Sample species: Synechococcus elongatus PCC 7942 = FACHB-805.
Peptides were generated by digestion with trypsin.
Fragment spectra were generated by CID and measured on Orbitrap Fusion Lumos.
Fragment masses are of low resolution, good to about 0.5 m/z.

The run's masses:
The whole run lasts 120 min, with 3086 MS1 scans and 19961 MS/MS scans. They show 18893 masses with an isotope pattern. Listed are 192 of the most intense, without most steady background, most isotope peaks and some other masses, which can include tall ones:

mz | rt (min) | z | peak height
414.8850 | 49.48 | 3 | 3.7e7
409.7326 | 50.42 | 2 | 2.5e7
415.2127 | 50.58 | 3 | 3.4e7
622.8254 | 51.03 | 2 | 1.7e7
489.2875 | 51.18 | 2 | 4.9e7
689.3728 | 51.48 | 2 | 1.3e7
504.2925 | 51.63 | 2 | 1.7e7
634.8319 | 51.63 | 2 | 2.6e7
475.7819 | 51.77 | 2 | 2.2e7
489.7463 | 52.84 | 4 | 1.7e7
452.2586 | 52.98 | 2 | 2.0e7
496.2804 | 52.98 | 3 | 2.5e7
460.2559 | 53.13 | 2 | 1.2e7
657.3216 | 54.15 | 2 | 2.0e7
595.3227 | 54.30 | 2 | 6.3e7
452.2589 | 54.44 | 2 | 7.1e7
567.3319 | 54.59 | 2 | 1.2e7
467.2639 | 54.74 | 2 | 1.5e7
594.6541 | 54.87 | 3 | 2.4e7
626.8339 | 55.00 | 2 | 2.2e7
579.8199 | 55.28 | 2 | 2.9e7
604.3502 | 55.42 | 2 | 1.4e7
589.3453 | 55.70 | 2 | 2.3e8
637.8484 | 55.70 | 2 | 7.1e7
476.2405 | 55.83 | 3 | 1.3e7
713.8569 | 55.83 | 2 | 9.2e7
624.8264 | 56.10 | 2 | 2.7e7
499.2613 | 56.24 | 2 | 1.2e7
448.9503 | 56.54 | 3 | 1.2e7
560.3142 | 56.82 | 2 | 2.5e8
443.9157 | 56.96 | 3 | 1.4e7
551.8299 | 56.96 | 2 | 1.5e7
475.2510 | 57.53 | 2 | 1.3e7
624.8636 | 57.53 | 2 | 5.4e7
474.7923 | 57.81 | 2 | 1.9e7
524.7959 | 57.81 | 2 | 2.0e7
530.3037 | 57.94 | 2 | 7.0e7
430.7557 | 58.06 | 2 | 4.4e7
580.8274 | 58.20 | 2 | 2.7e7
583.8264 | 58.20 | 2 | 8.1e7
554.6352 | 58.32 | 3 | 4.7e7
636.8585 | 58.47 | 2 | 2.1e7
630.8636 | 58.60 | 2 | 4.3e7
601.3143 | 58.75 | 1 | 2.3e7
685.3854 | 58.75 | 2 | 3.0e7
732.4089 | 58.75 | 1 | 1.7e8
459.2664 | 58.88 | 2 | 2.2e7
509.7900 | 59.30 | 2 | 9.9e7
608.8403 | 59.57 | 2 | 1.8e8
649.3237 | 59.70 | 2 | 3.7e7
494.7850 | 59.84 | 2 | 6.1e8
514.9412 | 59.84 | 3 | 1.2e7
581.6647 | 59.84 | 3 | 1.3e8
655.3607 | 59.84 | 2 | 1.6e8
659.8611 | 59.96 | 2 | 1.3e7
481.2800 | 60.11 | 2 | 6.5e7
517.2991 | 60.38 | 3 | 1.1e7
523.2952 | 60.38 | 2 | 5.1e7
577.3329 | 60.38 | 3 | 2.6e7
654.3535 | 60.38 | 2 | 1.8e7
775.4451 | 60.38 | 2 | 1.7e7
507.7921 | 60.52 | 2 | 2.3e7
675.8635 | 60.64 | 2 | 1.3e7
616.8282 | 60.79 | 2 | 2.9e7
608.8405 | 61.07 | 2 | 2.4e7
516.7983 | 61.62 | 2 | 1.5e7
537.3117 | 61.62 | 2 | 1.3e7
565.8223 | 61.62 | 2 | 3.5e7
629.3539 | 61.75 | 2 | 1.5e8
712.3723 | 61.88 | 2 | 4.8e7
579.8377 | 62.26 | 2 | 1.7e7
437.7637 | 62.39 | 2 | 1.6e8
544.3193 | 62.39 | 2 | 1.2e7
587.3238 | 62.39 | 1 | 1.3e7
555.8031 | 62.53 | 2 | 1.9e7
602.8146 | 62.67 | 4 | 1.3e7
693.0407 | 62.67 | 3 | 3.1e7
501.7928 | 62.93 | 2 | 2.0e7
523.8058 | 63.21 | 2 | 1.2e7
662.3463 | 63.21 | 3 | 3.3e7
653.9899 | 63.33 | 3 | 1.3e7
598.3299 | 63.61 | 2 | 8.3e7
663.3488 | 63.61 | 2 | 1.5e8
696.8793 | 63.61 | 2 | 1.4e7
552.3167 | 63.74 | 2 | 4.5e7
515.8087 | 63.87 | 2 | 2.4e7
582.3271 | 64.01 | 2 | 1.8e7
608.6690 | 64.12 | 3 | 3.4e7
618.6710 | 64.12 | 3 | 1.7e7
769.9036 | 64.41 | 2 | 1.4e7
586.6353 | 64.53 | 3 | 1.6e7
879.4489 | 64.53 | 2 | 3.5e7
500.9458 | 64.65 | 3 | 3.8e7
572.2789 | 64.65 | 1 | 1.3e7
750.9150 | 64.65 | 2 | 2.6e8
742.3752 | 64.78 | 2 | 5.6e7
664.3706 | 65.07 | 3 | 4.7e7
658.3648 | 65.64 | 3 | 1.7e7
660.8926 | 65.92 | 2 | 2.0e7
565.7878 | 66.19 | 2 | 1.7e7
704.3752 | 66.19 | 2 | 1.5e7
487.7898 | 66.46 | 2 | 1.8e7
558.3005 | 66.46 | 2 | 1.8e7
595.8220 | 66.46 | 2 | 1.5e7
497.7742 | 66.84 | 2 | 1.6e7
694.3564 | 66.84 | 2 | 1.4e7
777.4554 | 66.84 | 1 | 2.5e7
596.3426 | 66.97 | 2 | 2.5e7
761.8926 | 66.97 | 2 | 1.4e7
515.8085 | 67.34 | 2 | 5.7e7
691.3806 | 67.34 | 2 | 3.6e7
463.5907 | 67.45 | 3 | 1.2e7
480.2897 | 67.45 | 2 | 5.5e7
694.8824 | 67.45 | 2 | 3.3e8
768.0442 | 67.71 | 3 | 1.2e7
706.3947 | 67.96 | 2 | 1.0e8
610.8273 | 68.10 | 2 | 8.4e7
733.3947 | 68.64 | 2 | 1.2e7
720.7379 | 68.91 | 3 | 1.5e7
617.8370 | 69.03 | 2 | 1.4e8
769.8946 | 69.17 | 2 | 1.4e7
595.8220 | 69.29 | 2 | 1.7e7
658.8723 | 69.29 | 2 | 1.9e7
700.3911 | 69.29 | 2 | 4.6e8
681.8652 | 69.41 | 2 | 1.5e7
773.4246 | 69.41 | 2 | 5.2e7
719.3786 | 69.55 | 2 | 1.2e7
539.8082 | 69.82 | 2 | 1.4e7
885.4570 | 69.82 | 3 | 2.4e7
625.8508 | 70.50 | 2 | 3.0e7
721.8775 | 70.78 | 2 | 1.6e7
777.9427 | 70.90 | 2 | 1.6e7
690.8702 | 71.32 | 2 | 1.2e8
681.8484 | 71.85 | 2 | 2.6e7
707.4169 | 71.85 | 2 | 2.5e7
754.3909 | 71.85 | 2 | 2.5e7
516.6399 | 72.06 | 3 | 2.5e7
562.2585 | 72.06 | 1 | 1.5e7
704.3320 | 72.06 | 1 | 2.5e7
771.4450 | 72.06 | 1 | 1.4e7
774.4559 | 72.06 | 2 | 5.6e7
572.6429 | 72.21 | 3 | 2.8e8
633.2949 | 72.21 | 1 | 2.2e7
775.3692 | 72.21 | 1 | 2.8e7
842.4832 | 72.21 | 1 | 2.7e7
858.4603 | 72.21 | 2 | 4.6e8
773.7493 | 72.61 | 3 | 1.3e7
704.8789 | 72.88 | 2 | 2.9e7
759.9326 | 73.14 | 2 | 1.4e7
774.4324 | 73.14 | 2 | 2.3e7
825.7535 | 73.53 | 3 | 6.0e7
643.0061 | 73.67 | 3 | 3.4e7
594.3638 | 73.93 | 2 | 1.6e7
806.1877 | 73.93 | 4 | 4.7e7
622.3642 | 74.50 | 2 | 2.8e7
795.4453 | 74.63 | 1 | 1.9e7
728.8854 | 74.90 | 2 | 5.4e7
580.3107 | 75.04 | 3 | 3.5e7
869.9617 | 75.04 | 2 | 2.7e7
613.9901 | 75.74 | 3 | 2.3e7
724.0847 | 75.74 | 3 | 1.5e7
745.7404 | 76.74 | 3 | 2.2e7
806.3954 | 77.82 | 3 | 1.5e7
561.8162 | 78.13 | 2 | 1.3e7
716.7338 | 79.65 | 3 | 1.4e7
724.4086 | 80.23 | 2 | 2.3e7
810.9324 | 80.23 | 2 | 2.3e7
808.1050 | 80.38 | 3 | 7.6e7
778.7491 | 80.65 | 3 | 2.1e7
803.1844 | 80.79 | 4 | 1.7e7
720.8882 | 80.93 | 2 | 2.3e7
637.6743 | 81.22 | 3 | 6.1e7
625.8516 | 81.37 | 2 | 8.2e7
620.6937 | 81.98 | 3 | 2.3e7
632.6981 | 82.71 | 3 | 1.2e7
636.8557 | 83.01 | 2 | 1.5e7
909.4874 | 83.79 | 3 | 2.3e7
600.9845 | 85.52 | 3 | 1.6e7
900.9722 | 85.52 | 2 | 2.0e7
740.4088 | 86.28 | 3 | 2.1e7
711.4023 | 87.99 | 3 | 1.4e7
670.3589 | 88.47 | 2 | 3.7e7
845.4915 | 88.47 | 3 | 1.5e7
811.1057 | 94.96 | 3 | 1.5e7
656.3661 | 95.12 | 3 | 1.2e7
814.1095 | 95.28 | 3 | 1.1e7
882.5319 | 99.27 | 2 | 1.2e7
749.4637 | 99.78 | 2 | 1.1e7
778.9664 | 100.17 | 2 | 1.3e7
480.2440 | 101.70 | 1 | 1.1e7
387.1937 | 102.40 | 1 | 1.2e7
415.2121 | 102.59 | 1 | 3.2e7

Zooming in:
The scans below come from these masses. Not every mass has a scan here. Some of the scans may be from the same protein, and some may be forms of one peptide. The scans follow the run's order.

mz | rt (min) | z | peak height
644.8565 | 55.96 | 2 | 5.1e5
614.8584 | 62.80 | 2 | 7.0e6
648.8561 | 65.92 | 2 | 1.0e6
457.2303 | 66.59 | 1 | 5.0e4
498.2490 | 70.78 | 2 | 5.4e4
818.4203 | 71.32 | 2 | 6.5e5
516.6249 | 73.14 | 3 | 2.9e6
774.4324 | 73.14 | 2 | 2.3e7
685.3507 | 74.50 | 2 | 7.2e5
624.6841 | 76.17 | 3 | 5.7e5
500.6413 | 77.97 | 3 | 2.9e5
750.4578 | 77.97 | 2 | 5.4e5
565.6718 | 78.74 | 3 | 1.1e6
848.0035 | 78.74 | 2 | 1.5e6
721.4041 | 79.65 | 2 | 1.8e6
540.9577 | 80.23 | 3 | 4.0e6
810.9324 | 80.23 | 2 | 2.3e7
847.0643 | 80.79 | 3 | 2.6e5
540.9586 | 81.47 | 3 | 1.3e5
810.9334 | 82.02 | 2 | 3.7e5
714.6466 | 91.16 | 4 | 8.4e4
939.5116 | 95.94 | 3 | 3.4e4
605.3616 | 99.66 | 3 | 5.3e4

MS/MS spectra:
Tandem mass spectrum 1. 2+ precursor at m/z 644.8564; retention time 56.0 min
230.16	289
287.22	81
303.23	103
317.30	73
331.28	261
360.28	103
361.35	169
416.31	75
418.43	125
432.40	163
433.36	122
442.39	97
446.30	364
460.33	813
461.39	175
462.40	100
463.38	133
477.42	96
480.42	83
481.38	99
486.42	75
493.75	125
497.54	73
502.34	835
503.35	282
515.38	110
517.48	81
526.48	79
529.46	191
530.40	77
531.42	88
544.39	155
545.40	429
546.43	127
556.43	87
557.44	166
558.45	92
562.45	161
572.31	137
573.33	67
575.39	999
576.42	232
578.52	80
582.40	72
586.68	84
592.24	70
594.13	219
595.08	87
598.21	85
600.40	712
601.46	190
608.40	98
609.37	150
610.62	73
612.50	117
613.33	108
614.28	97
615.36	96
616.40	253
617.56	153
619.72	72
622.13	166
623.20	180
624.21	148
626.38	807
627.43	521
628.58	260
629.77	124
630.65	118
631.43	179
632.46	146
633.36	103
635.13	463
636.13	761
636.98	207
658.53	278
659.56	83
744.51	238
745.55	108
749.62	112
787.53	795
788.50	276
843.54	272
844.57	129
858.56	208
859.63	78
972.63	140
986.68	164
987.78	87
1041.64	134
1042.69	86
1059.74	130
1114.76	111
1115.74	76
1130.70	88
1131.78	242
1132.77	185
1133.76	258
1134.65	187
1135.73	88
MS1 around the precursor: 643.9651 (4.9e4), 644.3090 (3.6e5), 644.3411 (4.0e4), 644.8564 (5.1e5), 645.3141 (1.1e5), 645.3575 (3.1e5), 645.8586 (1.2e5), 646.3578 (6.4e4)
Suggested sequence: [TMT6plex]-SEVIEAQQR
Chance of being right: 99%
Protein: Ferredoxin--nitrite reductase (Synpcc7942_1851, Q31M38)
Peak annotations:
- y(2)+, 303.23
- y(4)+, 502.34
- y(5)+, 631.43
- y(6)+, 744.51
- y(7)+, 843.54
- y(8)+, 972.63
- b(1)+, 317.30
- b(2)+, 446.30
- b(3)+, 545.40
- b(4)+, 658.53
- b(5)+, 787.53
- b(6)+, 858.56
- b(7)+, 986.68
- b(8)+, 1114.76
- a(3)+, 517.48
- parent-H2O++, 636.13
- y(4)+ M+1, 503.35
- b(3)+ M+1, 546.43
- b(4)+ M+1, 659.56
- y(6)+ M+1, 745.55
- b(5)+ M+1, 788.50
- y(7)+ M+1, 844.57
- b(6)+ M+1, 859.63
- b(7)+ M+1, 987.78
- b(8)+ M+1, 1115.74

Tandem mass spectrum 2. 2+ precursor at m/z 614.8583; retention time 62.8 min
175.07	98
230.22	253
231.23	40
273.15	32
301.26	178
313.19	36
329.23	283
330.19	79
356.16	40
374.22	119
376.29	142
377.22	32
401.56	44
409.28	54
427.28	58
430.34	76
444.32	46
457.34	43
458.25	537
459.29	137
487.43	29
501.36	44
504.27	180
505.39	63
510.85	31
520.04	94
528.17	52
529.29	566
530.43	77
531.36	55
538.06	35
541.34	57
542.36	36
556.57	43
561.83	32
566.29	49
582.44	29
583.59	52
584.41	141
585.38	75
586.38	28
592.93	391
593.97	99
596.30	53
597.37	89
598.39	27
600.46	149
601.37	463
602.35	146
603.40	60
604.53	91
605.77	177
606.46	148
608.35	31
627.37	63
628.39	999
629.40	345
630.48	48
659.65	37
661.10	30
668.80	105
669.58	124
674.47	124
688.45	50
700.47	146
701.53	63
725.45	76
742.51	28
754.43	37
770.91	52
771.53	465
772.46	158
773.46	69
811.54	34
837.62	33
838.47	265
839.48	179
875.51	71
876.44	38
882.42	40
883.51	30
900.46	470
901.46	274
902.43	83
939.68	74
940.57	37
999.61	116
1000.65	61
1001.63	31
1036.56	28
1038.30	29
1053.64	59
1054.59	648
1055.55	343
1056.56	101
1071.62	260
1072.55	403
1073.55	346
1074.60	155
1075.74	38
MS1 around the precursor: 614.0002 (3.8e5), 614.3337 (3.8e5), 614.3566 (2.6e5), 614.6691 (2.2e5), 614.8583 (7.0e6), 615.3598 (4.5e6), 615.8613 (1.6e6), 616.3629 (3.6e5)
Suggested sequence: [TMT6plex]-VEAVPITDR
Chance of being right: 99%
Protein: Glutathione synthetase (gshB, O32463)
Peak annotations:
- y(1)+, 175.07
- y(4)+, 504.27
- y(5)+, 601.37
- y(6)+, 700.47
- y(7)+, 771.53
- y(8)+, 900.46
- b(1)+, 329.23
- b(2)+, 458.25
- b(3)+, 529.29
- b(4)+, 628.39
- b(5)+, 725.45
- b(6)+, 838.47
- b(7)+, 939.68
- b(8)+, 1054.59
- y(2)-NH3+, 273.15
- y(3)-NH3+, 374.22
- y(7)-NH3+, 754.43
- y(8)-H2O+, 882.42
- b(8)-H2O+, 1036.56
- a(1)+, 301.26
- a(2)+, 430.34
- a(3)+, 501.36
- parent-H2O++, 605.77
- b(2)+ M+1, 459.29
- y(4)+ M+1, 505.39
- b(3)+ M+1, 530.43
- y(5)+ M+1, 602.35
- b(4)+ M+1, 629.40
- y(6)+ M+1, 701.53
- y(7)+ M+1, 772.46
- b(6)+ M+1, 839.48
- y(8)+ M+1, 901.46
- b(7)+ M+1, 940.57
- b(8)+ M+1, 1055.55

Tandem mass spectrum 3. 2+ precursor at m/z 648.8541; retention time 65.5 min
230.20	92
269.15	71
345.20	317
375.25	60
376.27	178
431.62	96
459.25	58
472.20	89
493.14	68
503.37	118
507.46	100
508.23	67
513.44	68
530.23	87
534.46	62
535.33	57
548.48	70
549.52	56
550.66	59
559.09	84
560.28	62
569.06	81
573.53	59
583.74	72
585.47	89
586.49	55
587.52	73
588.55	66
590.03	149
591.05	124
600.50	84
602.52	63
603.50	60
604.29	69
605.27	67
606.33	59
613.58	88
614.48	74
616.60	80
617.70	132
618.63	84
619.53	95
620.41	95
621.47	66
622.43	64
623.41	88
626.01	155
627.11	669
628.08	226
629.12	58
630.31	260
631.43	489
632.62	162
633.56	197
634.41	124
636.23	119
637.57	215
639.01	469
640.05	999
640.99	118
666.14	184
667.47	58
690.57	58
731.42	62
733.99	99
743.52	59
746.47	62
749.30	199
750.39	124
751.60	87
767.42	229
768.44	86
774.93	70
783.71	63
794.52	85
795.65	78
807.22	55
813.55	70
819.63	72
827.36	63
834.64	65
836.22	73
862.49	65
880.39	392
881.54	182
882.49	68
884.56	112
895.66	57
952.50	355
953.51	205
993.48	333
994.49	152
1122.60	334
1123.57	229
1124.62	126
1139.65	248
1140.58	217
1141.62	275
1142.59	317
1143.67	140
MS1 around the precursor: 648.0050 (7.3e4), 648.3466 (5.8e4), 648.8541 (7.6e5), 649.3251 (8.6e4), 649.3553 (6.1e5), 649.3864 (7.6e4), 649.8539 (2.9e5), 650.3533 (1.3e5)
Suggested sequence: [TMT6plex]-DGTYTLIER
Chance of being right: 99%
Protein: Curli production assembly/transport component CsgG (Synpcc7942_1695, Q31MJ4)
Peak annotations:
- y(4)+, 530.23
- y(5)+, 631.43
- y(6)+, 794.52
- y(8)+, 952.50
- b(1)+, 345.20
- b(3)+, 503.37
- b(5)+, 767.42
- b(6)+, 880.39
- b(7)+, 993.48
- b(8)+, 1122.60
- b(5)-H2O+, 749.30
- b(6)-H2O+, 862.49
- parent-H2O++, 640.05
- y(5)+ M+1, 632.62
- b(5)-H2O+ M+1, 750.39
- b(5)+ M+1, 768.44
- b(6)+ M+1, 881.54
- y(8)+ M+1, 953.51
- b(7)+ M+1, 994.49
- b(8)+ M+1, 1123.57

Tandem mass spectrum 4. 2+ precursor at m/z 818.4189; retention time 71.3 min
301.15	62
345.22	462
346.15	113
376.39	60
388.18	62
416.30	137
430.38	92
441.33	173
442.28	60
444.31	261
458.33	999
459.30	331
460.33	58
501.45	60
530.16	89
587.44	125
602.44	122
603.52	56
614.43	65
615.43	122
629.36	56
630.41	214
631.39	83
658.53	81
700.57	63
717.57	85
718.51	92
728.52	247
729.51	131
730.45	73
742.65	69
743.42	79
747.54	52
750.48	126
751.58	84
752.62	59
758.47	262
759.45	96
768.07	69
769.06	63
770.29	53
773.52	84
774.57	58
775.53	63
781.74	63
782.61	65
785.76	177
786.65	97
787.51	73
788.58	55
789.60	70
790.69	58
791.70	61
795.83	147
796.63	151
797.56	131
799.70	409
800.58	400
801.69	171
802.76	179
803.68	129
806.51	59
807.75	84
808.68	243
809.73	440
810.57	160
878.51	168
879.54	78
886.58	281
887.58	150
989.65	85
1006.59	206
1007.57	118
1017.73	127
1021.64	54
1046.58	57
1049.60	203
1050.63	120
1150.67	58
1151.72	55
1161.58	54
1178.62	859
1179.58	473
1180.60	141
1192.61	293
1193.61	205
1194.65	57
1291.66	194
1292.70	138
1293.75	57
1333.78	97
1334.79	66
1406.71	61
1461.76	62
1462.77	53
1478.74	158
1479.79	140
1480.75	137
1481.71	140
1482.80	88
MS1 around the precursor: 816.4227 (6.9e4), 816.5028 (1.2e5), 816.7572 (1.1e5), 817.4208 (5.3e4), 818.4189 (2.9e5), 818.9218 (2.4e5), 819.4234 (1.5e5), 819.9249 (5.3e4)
Suggested sequence: [TMT6plex]-DVWQQYEPSVR
Chance of being right: 99%
Protein: DUF4168 domain-containing protein (Synpcc7942_0406, Q31R81)
Peak annotations:
- y(4)+, 458.33
- y(5)+, 587.44
- y(6)+, 750.48
- y(7)+, 878.51
- y(8)+, 1006.59
- y(9)+, 1192.61
- y(10)+, 1291.66
- b(1)+, 345.22
- b(2)+, 444.31
- b(3)+, 630.41
- b(4)+, 758.47
- b(5)+, 886.58
- b(6)+, 1049.60
- b(7)+, 1178.62
- b(10)+, 1461.76
- y(4)-NH3+, 441.33
- b(7)-NH3+, 1161.58
- a(2)+, 416.30
- a(3)+, 602.44
- a(6)+, 1021.64
- a(7)+, 1150.67
- parent-H2O++, 809.73
- y(4)-NH3+ M+1, 442.28
- y(4)+ M+1, 459.30
- b(3)+ M+1, 631.39
- b(4)+ M+1, 759.45
- y(7)+ M+1, 879.54
- b(5)+ M+1, 887.58
- y(8)+ M+1, 1007.57
- b(6)+ M+1, 1050.63
- b(7)+ M+1, 1179.58
- y(9)+ M+1, 1193.61
- y(10)+ M+1, 1292.70
- b(10)+ M+1, 1462.77

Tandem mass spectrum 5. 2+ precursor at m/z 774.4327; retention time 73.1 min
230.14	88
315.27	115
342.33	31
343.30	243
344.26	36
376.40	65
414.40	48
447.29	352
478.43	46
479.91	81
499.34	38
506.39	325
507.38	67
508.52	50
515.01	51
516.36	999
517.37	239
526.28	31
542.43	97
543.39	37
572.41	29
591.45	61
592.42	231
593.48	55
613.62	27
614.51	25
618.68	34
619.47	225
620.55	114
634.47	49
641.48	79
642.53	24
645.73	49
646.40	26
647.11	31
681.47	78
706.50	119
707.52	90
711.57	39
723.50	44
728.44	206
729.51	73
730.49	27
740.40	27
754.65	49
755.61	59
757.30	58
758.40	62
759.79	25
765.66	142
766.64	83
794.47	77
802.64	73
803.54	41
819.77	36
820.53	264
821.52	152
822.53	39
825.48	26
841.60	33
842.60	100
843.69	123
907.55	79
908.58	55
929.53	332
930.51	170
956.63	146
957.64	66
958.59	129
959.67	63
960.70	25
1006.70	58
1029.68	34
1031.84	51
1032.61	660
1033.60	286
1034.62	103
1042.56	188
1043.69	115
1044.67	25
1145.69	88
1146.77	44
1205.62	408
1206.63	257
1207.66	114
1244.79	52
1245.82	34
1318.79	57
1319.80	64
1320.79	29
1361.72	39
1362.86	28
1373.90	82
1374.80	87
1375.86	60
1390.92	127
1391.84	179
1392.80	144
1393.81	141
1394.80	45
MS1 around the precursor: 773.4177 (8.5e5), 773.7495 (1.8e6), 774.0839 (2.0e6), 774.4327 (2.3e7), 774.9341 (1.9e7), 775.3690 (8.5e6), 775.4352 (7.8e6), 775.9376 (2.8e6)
Suggested sequence: [TMT6plex]-LYISNPDLVER
Chance of being right: 99%
Protein: NADH:flavin oxidoreductases Old Yellow Enzyme family-like (Synpcc7942_0473, Q31R14)
Peak annotations:
- y(4)+, 516.36
- y(6)+, 728.44
- y(7)+, 842.60
- y(8)+, 929.53
- y(9)+, 1042.56
- y(10)+, 1205.62
- b(1)+, 343.30
- b(2)+, 506.39
- b(3)+, 619.47
- b(4)+, 706.50
- b(5)+, 820.53
- b(7)+, 1032.61
- b(8)+, 1145.69
- b(9)+, 1244.79
- b(10)+, 1373.90
- y(4)-NH3+, 499.34
- y(7)-NH3+, 825.48
- a(1)+, 315.27
- a(2)+, 478.43
- a(3)+, 591.45
- parent-H2O++, 765.66
- b(2)+ M+1, 507.38
- y(4)+ M+1, 517.37
- b(3)+ M+1, 620.55
- y(6)+ M+1, 729.51
- b(5)+ M+1, 821.52
- y(8)+ M+1, 930.51
- b(7)+ M+1, 1033.60
- y(9)+ M+1, 1043.69
- b(8)+ M+1, 1146.77
- y(10)+ M+1, 1206.63
- b(9)+ M+1, 1245.82
- b(10)+ M+1, 1374.80

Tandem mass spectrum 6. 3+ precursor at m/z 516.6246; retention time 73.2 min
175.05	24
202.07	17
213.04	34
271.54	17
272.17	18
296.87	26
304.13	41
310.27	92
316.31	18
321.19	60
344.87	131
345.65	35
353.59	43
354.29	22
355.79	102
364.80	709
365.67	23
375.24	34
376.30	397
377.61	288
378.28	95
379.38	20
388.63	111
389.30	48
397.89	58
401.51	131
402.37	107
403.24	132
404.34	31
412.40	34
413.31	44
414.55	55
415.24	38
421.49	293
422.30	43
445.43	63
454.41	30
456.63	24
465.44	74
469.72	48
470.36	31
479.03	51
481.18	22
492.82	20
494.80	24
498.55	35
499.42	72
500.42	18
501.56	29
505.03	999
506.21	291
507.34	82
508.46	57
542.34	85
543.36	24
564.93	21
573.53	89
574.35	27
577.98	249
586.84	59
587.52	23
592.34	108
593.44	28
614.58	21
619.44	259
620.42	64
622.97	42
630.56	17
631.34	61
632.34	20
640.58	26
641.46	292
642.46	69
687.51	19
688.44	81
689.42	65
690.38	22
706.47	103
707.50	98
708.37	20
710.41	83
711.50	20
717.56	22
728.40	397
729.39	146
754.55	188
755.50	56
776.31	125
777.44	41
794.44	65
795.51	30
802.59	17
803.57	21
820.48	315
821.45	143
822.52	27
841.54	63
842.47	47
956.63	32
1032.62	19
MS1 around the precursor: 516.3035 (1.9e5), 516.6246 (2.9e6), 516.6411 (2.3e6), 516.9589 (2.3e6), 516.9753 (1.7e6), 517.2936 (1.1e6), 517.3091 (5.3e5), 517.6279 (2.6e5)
Same neutral mass as scan 5, in a different charge state and at about the same time. Shared peaks include scan 5's b(3)+, b(4)+, b(5)+, b(7)+ and y(6)+.
Suggested sequence: [TMT6plex]-LYISNPDLVER
Chance of being right: 99%
Protein: NADH:flavin oxidoreductases Old Yellow Enzyme family-like (Synpcc7942_0473, Q31R14)
Peak annotations:
- y(1)+, 175.05
- y(2)+, 304.13
- y(3)+, 403.24
- y(5)+, 631.34
- y(6)+, 728.40
- y(6)++, 364.80
- b(3)+, 619.44
- b(3)++, 310.27
- b(4)+, 706.47
- b(5)+, 820.48
- b(7)+, 1032.62
- b(8)++, 573.53
- y(6)-H2O+, 710.41
- y(6)-H2O++, 355.79
- b(4)-H2O+, 688.44
- y(3)+ M+1, 404.34
- b(3)+ M+1, 620.42
- y(5)+ M+1, 632.34
- y(6)-H2O+ M+1, 711.50
- y(6)+ M+1, 729.39
- b(5)+ M+1, 821.45

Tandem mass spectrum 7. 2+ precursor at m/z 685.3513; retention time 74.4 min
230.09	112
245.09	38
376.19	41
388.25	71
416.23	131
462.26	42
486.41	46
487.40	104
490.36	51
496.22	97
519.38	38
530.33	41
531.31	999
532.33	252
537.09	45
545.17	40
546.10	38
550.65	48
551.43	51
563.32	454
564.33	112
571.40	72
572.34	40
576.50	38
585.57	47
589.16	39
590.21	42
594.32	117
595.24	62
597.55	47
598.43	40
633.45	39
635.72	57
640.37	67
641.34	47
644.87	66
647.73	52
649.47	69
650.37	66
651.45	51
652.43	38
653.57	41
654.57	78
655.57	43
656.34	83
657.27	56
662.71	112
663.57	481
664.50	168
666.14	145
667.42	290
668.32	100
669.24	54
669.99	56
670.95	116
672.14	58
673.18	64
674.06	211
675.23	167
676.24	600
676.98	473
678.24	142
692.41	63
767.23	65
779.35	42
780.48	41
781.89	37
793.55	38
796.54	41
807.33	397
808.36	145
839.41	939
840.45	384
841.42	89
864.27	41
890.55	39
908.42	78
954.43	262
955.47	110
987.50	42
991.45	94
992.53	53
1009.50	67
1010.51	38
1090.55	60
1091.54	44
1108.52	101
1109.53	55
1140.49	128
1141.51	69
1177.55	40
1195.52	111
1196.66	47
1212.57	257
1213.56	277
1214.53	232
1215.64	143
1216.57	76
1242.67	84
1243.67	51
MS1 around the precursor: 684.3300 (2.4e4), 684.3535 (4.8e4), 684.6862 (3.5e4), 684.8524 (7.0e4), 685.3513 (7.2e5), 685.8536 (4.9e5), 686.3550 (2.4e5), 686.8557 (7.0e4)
Suggested sequence: [TMT6plex]-WDFETTVSR
Chance of being right: 99%
Protein: CDP-glucose 4,6-dehydratase (Synpcc7942_0061, Q31S76)
Peak annotations:
- y(4)+, 462.26
- y(5)+, 563.32
- y(6)+, 692.41
- y(7)+, 839.41
- y(8)+, 954.43
- b(1)+, 416.23
- b(2)+, 531.31
- b(3)+, 678.24
- b(4)+, 807.33
- b(5)+, 908.42
- b(6)+, 1009.50
- b(7)+, 1108.52
- b(8)+, 1195.52
- y(2)-NH3+, 245.09
- b(6)-H2O+, 991.45
- b(7)-H2O+, 1090.55
- b(8)-H2O+, 1177.55
- a(1)+, 388.25
- a(4)+, 779.35
- parent-H2O++, 676.24
- b(2)+ M+1, 532.33
- y(5)+ M+1, 564.33
- b(4)+ M+1, 808.36
- y(7)+ M+1, 840.45
- y(8)+ M+1, 955.47
- b(6)-H2O+ M+1, 992.53
- b(6)+ M+1, 1010.51
- b(7)-H2O+ M+1, 1091.54
- b(7)+ M+1, 1109.53
- b(8)+ M+1, 1196.66

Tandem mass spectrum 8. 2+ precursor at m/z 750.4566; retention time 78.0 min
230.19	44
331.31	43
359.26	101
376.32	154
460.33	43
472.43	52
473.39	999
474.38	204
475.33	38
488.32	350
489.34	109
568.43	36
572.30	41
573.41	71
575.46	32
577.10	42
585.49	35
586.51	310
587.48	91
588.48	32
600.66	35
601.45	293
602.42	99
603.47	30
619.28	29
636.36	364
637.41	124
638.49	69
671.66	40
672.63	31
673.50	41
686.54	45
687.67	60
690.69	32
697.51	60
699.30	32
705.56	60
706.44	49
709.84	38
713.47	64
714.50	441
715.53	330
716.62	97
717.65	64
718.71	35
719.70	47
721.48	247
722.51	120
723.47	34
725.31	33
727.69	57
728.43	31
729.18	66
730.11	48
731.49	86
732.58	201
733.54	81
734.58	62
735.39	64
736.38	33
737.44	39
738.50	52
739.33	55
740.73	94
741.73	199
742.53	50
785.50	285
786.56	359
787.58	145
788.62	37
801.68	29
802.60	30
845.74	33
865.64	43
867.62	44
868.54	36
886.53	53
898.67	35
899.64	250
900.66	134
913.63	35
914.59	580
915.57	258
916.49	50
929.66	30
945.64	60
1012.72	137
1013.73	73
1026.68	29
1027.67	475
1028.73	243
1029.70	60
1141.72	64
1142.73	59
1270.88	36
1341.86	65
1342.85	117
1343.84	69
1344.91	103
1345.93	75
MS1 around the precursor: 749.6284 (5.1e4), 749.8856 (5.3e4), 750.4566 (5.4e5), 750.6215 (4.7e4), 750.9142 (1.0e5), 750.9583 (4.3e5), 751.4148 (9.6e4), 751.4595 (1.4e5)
Suggested sequence: [TMT6plex]-EEILAELPK[TMT6plex]
Chance of being right: 99%
Protein: Uncharacterized protein (Synpcc7942_0233, Q31RQ4)
Peak annotations:
- y(1)+, 376.32
- y(2)+, 473.39
- y(3)+, 586.51
- y(4)+, 715.53
- y(5)+, 786.56
- y(6)+, 899.64
- y(7)+, 1012.72
- y(8)+, 1141.72
- b(1)+, 359.26
- b(2)+, 488.32
- b(3)+, 601.45
- b(4)+, 714.50
- b(5)+, 785.50
- b(6)+, 914.59
- b(7)+, 1027.67
- y(3)-H2O+, 568.43
- a(1)+, 331.31
- a(2)+, 460.33
- a(3)+, 573.41
- a(4)+, 686.54
- a(6)+, 886.53
- parent-H2O++, 741.73
- y(2)+ M+1, 474.38
- b(2)+ M+1, 489.34
- y(3)+ M+1, 587.48
- b(3)+ M+1, 602.42
- y(4)+ M+1, 716.62
- y(5)+ M+1, 787.58
- y(6)+ M+1, 900.66
- b(6)+ M+1, 915.57
- y(7)+ M+1, 1013.73
- b(7)+ M+1, 1028.73

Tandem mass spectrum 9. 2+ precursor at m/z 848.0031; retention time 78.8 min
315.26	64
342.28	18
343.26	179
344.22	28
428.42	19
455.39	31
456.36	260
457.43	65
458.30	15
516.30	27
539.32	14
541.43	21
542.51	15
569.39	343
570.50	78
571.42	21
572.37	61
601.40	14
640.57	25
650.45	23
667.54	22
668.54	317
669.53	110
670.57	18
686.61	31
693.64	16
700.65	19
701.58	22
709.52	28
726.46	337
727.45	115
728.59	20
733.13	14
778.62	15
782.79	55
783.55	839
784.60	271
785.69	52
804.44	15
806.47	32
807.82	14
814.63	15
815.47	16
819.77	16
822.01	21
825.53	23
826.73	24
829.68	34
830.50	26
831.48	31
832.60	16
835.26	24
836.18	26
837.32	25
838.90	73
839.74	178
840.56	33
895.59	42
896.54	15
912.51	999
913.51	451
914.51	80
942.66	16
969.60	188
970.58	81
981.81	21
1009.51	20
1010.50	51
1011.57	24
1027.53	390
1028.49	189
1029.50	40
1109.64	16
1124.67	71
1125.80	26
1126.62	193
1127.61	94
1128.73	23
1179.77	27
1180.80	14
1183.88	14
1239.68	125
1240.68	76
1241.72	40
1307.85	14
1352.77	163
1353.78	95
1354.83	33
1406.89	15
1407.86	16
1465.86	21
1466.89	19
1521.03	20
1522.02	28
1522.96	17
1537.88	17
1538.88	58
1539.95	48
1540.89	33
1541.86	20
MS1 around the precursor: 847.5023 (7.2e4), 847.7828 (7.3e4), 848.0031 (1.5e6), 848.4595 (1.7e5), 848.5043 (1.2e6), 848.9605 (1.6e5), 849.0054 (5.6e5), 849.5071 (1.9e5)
Suggested sequence: [TMT6plex]-IILVN[Deamidated]GEPLGAVNR
Chance of being right: 98%
Protein: Glutathione synthetase (gshB, O32463)
Peak annotations:
- y(5)+, 516.30
- y(7)+, 726.46
- y(9)+, 912.51
- y(10)+, 1027.53
- y(11)+, 1126.62
- y(12)+, 1239.68
- y(13)+, 1352.77
- b(1)+, 343.26
- b(2)+, 456.36
- b(3)+, 569.39
- b(4)+, 668.54
- b(5)+, 783.55
- b(6)+, 840.56
- b(7)+, 969.60
- b(9)+, 1179.77
- b(12)+, 1406.89
- y(10)-H2O+, 1009.51
- y(10)-NH3+, 1010.50
- b(4)-H2O+, 650.45
- a(1)+, 315.26
- a(3)+, 541.43
- a(4)+, 640.57
- b(2)+ M+1, 457.43
- b(3)+ M+1, 570.50
- b(4)+ M+1, 669.53
- y(7)+ M+1, 727.45
- b(5)+ M+1, 784.60
- y(9)+ M+1, 913.51
- b(7)+ M+1, 970.58
- y(10)-NH3+ M+1, 1011.57
- y(10)+ M+1, 1028.49
- y(11)+ M+1, 1127.61
- b(9)+ M+1, 1180.80
- y(12)+ M+1, 1240.68
- y(13)+ M+1, 1353.78
- b(12)+ M+1, 1407.86

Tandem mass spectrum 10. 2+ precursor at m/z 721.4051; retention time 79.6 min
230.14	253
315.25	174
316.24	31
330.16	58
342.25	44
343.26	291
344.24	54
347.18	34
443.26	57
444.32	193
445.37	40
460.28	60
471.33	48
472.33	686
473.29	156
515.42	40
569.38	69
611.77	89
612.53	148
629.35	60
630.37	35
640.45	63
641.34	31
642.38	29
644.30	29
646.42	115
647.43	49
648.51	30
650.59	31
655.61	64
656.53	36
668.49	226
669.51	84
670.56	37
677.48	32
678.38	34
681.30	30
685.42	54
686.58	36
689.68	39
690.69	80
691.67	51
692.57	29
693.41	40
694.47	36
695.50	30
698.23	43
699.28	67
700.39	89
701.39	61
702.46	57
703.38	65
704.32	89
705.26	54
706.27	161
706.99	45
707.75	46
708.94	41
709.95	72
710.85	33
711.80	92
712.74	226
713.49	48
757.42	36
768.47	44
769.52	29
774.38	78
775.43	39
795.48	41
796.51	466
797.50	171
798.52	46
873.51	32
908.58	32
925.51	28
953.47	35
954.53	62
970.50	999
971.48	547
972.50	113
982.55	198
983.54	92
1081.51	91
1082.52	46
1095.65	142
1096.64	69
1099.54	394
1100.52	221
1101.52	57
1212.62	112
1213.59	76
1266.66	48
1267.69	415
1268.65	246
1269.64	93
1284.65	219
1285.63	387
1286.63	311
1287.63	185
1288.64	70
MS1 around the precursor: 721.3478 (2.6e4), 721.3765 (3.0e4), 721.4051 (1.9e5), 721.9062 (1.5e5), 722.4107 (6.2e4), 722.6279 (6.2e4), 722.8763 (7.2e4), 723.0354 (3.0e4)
Suggested sequence: [TMT6plex]-IEPVQWLGDR
Chance of being right: 99%
Protein: Glutathione synthetase (gshB, O32463)
Peak annotations:
- y(3)+, 347.18
- y(4)+, 460.28
- y(5)+, 646.42
- y(6)+, 774.38
- y(7)+, 873.51
- y(8)+, 970.50
- y(9)+, 1099.54
- b(1)+, 343.26
- b(2)+, 472.33
- b(3)+, 569.38
- b(4)+, 668.49
- b(5)+, 796.51
- b(6)+, 982.55
- b(7)+, 1095.65
- b(9)+, 1267.69
- y(3)-NH3+, 330.16
- y(4)-NH3+, 443.26
- y(5)-NH3+, 629.35
- y(6)-NH3+, 757.42
- y(8)-NH3+, 953.47
- y(9)-H2O+, 1081.51
- a(1)+, 315.25
- a(2)+, 444.32
- a(4)+, 640.45
- a(5)+, 768.47
- a(6)+, 954.53
- parent-H2O++, 712.74
- b(2)+ M+1, 473.29
- y(5)+ M+1, 647.43
- b(4)+ M+1, 669.51
- y(6)+ M+1, 775.43
- b(5)+ M+1, 797.50
- y(8)+ M+1, 971.48
- b(6)+ M+1, 983.54
- b(7)+ M+1, 1096.64
- y(9)+ M+1, 1100.52
- b(9)+ M+1, 1268.65

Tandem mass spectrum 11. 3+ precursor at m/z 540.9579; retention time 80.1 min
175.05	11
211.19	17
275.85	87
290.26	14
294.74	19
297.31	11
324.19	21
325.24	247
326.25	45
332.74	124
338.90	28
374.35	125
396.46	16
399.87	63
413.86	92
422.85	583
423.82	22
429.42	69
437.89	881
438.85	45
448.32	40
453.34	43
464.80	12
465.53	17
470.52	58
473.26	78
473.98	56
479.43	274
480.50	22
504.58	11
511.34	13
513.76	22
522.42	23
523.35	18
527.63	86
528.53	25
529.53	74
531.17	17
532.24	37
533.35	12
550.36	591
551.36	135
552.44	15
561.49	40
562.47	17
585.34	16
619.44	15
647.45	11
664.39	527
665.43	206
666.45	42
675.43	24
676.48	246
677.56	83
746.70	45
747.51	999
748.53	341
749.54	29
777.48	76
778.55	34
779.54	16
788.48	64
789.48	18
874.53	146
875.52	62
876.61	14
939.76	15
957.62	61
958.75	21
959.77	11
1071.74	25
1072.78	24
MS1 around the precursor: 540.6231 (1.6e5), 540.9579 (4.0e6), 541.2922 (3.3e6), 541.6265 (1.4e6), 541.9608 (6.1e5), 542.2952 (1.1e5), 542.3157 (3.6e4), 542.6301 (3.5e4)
Suggested sequence: [TMT6plex]-FALDAPLNPYDR
Chance of being right: 99%
Protein: NADH:flavin oxidoreductases Old Yellow Enzyme family-like (Synpcc7942_0473, Q31R14)
Peak annotations:
- y(3)+, 453.34
- y(4)+, 550.36
- y(4)++, 275.85
- y(5)+, 664.39
- y(5)++, 332.74
- y(6)+, 777.48
- y(7)+, 874.53
- y(7)++, 437.89
- y(8)++, 473.26
- b(2)+, 448.32
- b(3)+, 561.49
- b(4)+, 676.48
- b(5)+, 747.51
- b(5)++, 374.35
- b(6)++, 422.85
- b(7)+, 957.62
- b(7)++, 479.43
- b(8)+, 1071.74
- y(4)-H2O+, 532.24
- b(6)-H2O++, 413.86
- b(7)-H2O++, 470.52
- b(8)-H2O++, 527.63
- y(4)-H2O+ M+1, 533.35
- y(4)+ M+1, 551.36
- b(3)+ M+1, 562.47
- y(5)+ M+1, 665.43
- b(4)+ M+1, 677.56
- b(5)+ M+1, 748.53
- y(6)+ M+1, 778.55
- y(7)+ M+1, 875.52
- b(7)+ M+1, 958.75

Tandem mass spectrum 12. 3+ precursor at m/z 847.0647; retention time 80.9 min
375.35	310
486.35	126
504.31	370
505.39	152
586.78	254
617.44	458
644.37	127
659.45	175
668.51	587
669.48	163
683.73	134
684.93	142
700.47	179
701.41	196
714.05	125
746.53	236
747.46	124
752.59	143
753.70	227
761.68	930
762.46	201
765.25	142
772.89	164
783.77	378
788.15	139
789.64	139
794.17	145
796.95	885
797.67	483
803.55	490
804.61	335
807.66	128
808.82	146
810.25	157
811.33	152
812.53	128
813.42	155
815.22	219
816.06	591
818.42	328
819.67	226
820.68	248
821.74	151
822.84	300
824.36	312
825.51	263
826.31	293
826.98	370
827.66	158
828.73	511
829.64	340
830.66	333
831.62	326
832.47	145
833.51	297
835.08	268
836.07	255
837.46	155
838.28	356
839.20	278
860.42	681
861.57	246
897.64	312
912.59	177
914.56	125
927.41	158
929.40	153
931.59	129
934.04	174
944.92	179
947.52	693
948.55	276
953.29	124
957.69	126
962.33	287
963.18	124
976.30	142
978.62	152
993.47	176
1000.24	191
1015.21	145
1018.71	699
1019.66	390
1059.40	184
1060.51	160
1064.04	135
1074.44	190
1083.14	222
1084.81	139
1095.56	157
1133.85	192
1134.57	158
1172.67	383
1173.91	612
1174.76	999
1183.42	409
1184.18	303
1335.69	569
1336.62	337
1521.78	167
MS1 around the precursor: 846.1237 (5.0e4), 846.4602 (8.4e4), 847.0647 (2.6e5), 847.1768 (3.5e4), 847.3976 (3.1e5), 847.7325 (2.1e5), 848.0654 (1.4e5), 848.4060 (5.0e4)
Suggested sequence: [TMT6plex]-TSM[Oxidation]GNC[Carbamidomethyl]YLYWASGGELETVR
Chance of being right: 99%
Protein: Gamma-glutamyl phosphate reductase (proA, Q31KZ6)
Peak annotations:
- y(3)+, 375.35
- y(4)+, 504.31
- y(5)+, 617.44
- y(6)+, 746.53
- y(7)+, 803.55
- y(9)+, 947.52
- y(14)++, 822.84
- b(8)+, 1172.67
- b(9)+, 1335.69
- b(10)+, 1521.78
- b(10)++, 761.68
- b(11)++, 796.95
- b(14)++, 897.64
- b(17)++, 1083.14
- b(18)++, 1133.85
- b(19)++, 1183.42
- y(4)-H2O+, 486.35
- b(10)-H2O++, 752.59
- b(16)++ or y(10)+, 1018.71
- y(4)+ M+1, 505.39
- y(6)+ M+1, 747.46
- y(9)+ M+1, 948.55
- b(9)+ M+1, 1336.62

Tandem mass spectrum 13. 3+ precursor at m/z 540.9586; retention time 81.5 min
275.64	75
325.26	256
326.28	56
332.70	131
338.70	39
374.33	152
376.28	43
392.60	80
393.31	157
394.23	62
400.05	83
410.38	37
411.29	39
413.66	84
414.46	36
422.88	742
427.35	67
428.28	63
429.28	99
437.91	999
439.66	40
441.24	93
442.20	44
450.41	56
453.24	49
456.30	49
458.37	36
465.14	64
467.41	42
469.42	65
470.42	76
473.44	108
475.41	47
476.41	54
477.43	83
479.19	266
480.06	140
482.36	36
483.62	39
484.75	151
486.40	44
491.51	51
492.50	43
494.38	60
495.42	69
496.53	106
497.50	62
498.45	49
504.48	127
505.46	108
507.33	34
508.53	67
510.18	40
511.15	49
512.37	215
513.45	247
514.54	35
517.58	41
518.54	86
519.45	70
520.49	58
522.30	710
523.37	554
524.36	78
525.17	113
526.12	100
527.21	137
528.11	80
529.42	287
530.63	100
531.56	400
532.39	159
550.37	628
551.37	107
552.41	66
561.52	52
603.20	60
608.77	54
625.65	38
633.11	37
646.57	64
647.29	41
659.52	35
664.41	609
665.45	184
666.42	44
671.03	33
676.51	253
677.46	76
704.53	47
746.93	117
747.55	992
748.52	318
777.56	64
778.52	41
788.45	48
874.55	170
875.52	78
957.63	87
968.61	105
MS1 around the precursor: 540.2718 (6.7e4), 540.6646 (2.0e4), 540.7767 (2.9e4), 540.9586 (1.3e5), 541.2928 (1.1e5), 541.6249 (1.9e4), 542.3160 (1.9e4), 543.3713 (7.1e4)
The same precursor as scan 11. Recurring here: that scan's y(3)+, y(4)+, y(5)+, y(5)++, y(6)+, y(7)+, y(7)++ and y(8)++.
Suggested sequence: [TMT6plex]-FALDAPLNPYDR
Chance of being right: 99%
Protein: NADH:flavin oxidoreductases Old Yellow Enzyme family-like (Synpcc7942_0473, Q31R14)
Peak annotations:
- y(3)+, 453.24
- y(4)+, 550.37
- y(5)+, 664.41
- y(5)++, 332.70
- y(6)+, 777.56
- y(7)+, 874.55
- y(7)++, 437.91
- y(8)++, 473.44
- b(3)+, 561.52
- b(4)+, 676.51
- b(5)+, 747.55
- b(6)++, 422.88
- b(7)+, 957.63
- y(4)+ M+1, 551.37
- y(5)+ M+1, 665.45
- b(4)+ M+1, 677.46
- b(5)+ M+1, 748.52
- y(6)+ M+1, 778.52
- y(7)+ M+1, 875.52

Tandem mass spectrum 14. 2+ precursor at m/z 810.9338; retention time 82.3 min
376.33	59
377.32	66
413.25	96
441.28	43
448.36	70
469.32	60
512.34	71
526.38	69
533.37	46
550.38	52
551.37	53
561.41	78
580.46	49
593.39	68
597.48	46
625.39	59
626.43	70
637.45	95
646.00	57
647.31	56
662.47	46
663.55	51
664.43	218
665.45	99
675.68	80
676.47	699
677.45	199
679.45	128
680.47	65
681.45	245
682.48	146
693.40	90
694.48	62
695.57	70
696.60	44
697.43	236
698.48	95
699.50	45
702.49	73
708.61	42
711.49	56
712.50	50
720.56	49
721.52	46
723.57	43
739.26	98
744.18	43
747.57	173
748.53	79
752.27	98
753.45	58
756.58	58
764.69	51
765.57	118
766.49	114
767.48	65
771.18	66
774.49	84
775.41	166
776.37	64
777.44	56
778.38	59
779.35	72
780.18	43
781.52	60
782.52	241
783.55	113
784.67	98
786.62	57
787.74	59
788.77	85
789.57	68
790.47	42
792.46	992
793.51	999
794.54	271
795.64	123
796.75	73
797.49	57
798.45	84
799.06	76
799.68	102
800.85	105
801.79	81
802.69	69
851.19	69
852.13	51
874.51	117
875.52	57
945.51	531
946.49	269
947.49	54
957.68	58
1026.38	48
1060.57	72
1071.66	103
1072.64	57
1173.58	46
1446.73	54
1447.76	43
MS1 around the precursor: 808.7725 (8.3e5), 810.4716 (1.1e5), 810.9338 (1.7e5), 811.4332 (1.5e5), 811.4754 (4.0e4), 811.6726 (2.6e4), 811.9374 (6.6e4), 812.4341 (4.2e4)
The same neutral mass as scan 13, at another charge. Shared peaks include that scan's b(3)+, b(4)+, b(5)+, b(7)+, y(4)+, y(5)+ and y(7)+.
Suggested sequence: [TMT6plex]-FALDAPLNPYDR
Chance of being right: 99%
Protein: NADH:flavin oxidoreductases Old Yellow Enzyme family-like (Synpcc7942_0473, Q31R14)
Peak annotations:
- y(4)+, 550.38
- y(5)+, 664.43
- y(7)+, 874.51
- y(8)+, 945.51
- y(9)+, 1060.57
- y(10)+, 1173.58
- b(1)+, 377.32
- b(2)+, 448.36
- b(3)+, 561.41
- b(4)+, 676.47
- b(5)+, 747.57
- b(7)+, 957.68
- b(8)+, 1071.66
- b(11)+, 1446.73
- y(5)-NH3+, 647.31
- y(5)+ M+1, 665.45
- b(4)+ M+1, 677.45
- b(5)+ M+1, 748.53
- y(7)+ M+1, 875.52
- y(8)+ M+1, 946.49
- b(8)+ M+1, 1072.64
- b(11)+ M+1, 1447.76

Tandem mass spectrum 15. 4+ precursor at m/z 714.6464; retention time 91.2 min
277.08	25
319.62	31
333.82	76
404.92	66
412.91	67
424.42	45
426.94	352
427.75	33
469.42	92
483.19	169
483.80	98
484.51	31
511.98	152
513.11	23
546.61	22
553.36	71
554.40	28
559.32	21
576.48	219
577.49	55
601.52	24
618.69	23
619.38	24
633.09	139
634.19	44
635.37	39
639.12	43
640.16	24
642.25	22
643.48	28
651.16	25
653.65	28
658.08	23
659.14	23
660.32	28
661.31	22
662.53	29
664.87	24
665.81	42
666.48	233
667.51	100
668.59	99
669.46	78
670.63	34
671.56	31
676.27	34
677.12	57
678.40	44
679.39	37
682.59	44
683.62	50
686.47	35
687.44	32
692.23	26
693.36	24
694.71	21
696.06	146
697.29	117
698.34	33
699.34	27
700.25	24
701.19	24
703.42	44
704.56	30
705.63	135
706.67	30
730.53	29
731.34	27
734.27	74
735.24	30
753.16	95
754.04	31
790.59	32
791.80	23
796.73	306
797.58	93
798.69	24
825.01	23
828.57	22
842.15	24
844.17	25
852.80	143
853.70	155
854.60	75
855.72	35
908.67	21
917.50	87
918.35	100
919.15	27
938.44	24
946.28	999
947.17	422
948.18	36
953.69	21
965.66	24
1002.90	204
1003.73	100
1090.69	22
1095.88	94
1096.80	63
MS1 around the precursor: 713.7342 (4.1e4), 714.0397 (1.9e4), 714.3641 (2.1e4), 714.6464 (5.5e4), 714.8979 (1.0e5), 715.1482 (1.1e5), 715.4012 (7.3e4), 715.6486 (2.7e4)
Suggested sequence: [TMT6plex]-GHEIWIGEISDLSVHVGEPLGLLR
Chance of being right: 99%
Protein: Glutathione synthetase (gshB, O32463)
Peak annotations:
- y(9)+, 953.69
- y(10)+, 1090.69
- y(14)++, 753.16
- y(15)++, 796.73
- y(17)++, 917.50
- y(18)++, 946.28
- y(19)++, 1002.90
- y(20)++, 1095.88
- b(2)+, 424.42
- b(3)+, 553.36
- b(4)+, 666.48
- b(5)++, 426.94
- b(6)+, 965.66
- b(7)++, 511.98
- b(8)++, 576.48
- b(9)++, 633.09
- b(5)+ or y(16)++, 852.80
- b(3)+ M+1, 554.40
- b(4)+ M+1, 667.51

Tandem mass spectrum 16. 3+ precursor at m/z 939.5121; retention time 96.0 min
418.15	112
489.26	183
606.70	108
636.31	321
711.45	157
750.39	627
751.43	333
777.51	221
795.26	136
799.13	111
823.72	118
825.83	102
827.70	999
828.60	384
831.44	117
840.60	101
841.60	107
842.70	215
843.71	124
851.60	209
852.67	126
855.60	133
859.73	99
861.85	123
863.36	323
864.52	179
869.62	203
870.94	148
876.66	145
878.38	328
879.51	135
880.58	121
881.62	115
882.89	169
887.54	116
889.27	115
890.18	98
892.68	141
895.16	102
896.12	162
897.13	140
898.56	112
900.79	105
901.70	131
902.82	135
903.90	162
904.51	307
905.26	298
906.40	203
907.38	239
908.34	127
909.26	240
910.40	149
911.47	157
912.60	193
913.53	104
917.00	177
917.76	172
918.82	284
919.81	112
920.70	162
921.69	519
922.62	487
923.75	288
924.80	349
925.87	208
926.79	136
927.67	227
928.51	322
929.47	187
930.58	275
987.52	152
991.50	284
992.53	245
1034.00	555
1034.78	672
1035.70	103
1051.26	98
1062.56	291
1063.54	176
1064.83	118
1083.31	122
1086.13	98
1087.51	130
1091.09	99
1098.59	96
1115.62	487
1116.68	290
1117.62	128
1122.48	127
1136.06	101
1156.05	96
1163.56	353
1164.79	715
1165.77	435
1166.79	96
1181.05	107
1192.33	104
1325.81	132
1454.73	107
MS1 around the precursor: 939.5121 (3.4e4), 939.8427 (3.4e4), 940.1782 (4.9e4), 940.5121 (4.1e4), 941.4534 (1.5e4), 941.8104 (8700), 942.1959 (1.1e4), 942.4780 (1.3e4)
Suggested sequence: [TMT6plex]-LASPLFEQPLTNLTAQINFAQDR
Chance of being right: 99%
Protein: Translocation and assembly module TamB C-terminal domain-containing protein (Synpcc7942_1788, Q31MA1)
Peak annotations:
- y(3)+, 418.15
- y(4)+, 489.26
- y(5)+, 636.31
- y(6)+, 750.39
- y(7)+, 863.36
- y(8)+, 991.50
- y(9)+, 1062.56
- y(10)+, 1163.56
- y(15)++, 851.60
- b(5)+, 711.45
- b(7)+, 987.52
- b(8)+, 1115.62
- b(10)+, 1325.81
- b(13)++, 827.70
- b(14)++, 878.38
- b(17)++, 1034.00
- b(18)++, 1091.09
- b(19)++, 1164.79
- b(8)-NH3+, 1098.59
- b(15)-H2O++, 904.51
- y(6)+ M+1, 751.43
- y(7)+ M+1, 864.52
- y(9)+ M+1, 1063.54
- b(8)+ M+1, 1116.68

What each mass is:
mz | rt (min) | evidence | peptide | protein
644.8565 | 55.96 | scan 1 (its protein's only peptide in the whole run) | [TMT6plex]-SEVIEAQQR | Ferredoxin--nitrite reductase (Q31M38) (rests on one peptide)
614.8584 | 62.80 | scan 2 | [TMT6plex]-VEAVPITDR | gshB
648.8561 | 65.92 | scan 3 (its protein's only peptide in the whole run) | [TMT6plex]-DGTYTLIER | Curli production assembly/transport component CsgG (Q31MJ4) (rests on one peptide)
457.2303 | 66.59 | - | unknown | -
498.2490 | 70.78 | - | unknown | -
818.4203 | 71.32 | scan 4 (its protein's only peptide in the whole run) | [TMT6plex]-DVWQQYEPSVR | DUF4168 domain-containing protein (Q31R81) (rests on one peptide)
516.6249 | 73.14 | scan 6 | [TMT6plex]-LYISNPDLVER | NADH:flavin oxidoreductases Old Yellow Enzyme family-like (Q31R14)
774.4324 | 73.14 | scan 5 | [TMT6plex]-LYISNPDLVER | NADH:flavin oxidoreductases Old Yellow Enzyme family-like (Q31R14)
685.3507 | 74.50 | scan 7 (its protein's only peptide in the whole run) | [TMT6plex]-WDFETTVSR | CDP-glucose 4,6-dehydratase (Q31S76) (rests on one peptide)
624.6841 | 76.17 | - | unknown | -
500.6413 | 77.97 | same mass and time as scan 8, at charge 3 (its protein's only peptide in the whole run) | [TMT6plex]-EEILAELPK[TMT6plex] | Uncharacterized protein (Q31RQ4) (rests on one peptide)
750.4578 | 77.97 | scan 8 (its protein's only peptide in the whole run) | [TMT6plex]-EEILAELPK[TMT6plex] | Uncharacterized protein (Q31RQ4) (rests on one peptide)
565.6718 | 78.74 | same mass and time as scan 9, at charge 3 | [TMT6plex]-IILVN[Deamidated]GEPLGAVNR | gshB
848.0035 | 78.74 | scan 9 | [TMT6plex]-IILVN[Deamidated]GEPLGAVNR | gshB
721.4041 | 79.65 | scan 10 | [TMT6plex]-IEPVQWLGDR | gshB
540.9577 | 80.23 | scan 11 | [TMT6plex]-FALDAPLNPYDR | NADH:flavin oxidoreductases Old Yellow Enzyme family-like (Q31R14)
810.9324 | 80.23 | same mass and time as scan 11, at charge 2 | [TMT6plex]-FALDAPLNPYDR | NADH:flavin oxidoreductases Old Yellow Enzyme family-like (Q31R14)
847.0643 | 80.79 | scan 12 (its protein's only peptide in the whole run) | [TMT6plex]-TSM[Oxidation]GNC[Carbamidomethyl]YLYWASGGELETVR | proA (rests on one peptide)
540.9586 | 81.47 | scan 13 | [TMT6plex]-FALDAPLNPYDR | NADH:flavin oxidoreductases Old Yellow Enzyme family-like (Q31R14)
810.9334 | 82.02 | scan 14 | [TMT6plex]-FALDAPLNPYDR | NADH:flavin oxidoreductases Old Yellow Enzyme family-like (Q31R14)
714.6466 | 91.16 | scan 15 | [TMT6plex]-GHEIWIGEISDLSVHVGEPLGLLR | gshB
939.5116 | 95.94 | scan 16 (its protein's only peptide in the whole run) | [TMT6plex]-LASPLFEQPLTNLTAQINFAQDR | Translocation and assembly module TamB C-terminal domain-containing protein (Q31MA1) (rests on one peptide)
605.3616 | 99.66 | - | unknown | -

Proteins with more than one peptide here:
- Scans 2, 9, 10 and 15: 4 peptides of Glutathione synthetase (gshB, O32463). These scans cover residues 31-54, 58-67, 219-232 and 249-257 of its 323 residues.
- Scans 5, 6, 11, 13 and 14: 2 peptides of NADH:flavin oxidoreductases Old Yellow Enzyme family-like (Synpcc7942_0473, Q31R14). These scans cover residues 324-346 of its 368 residues.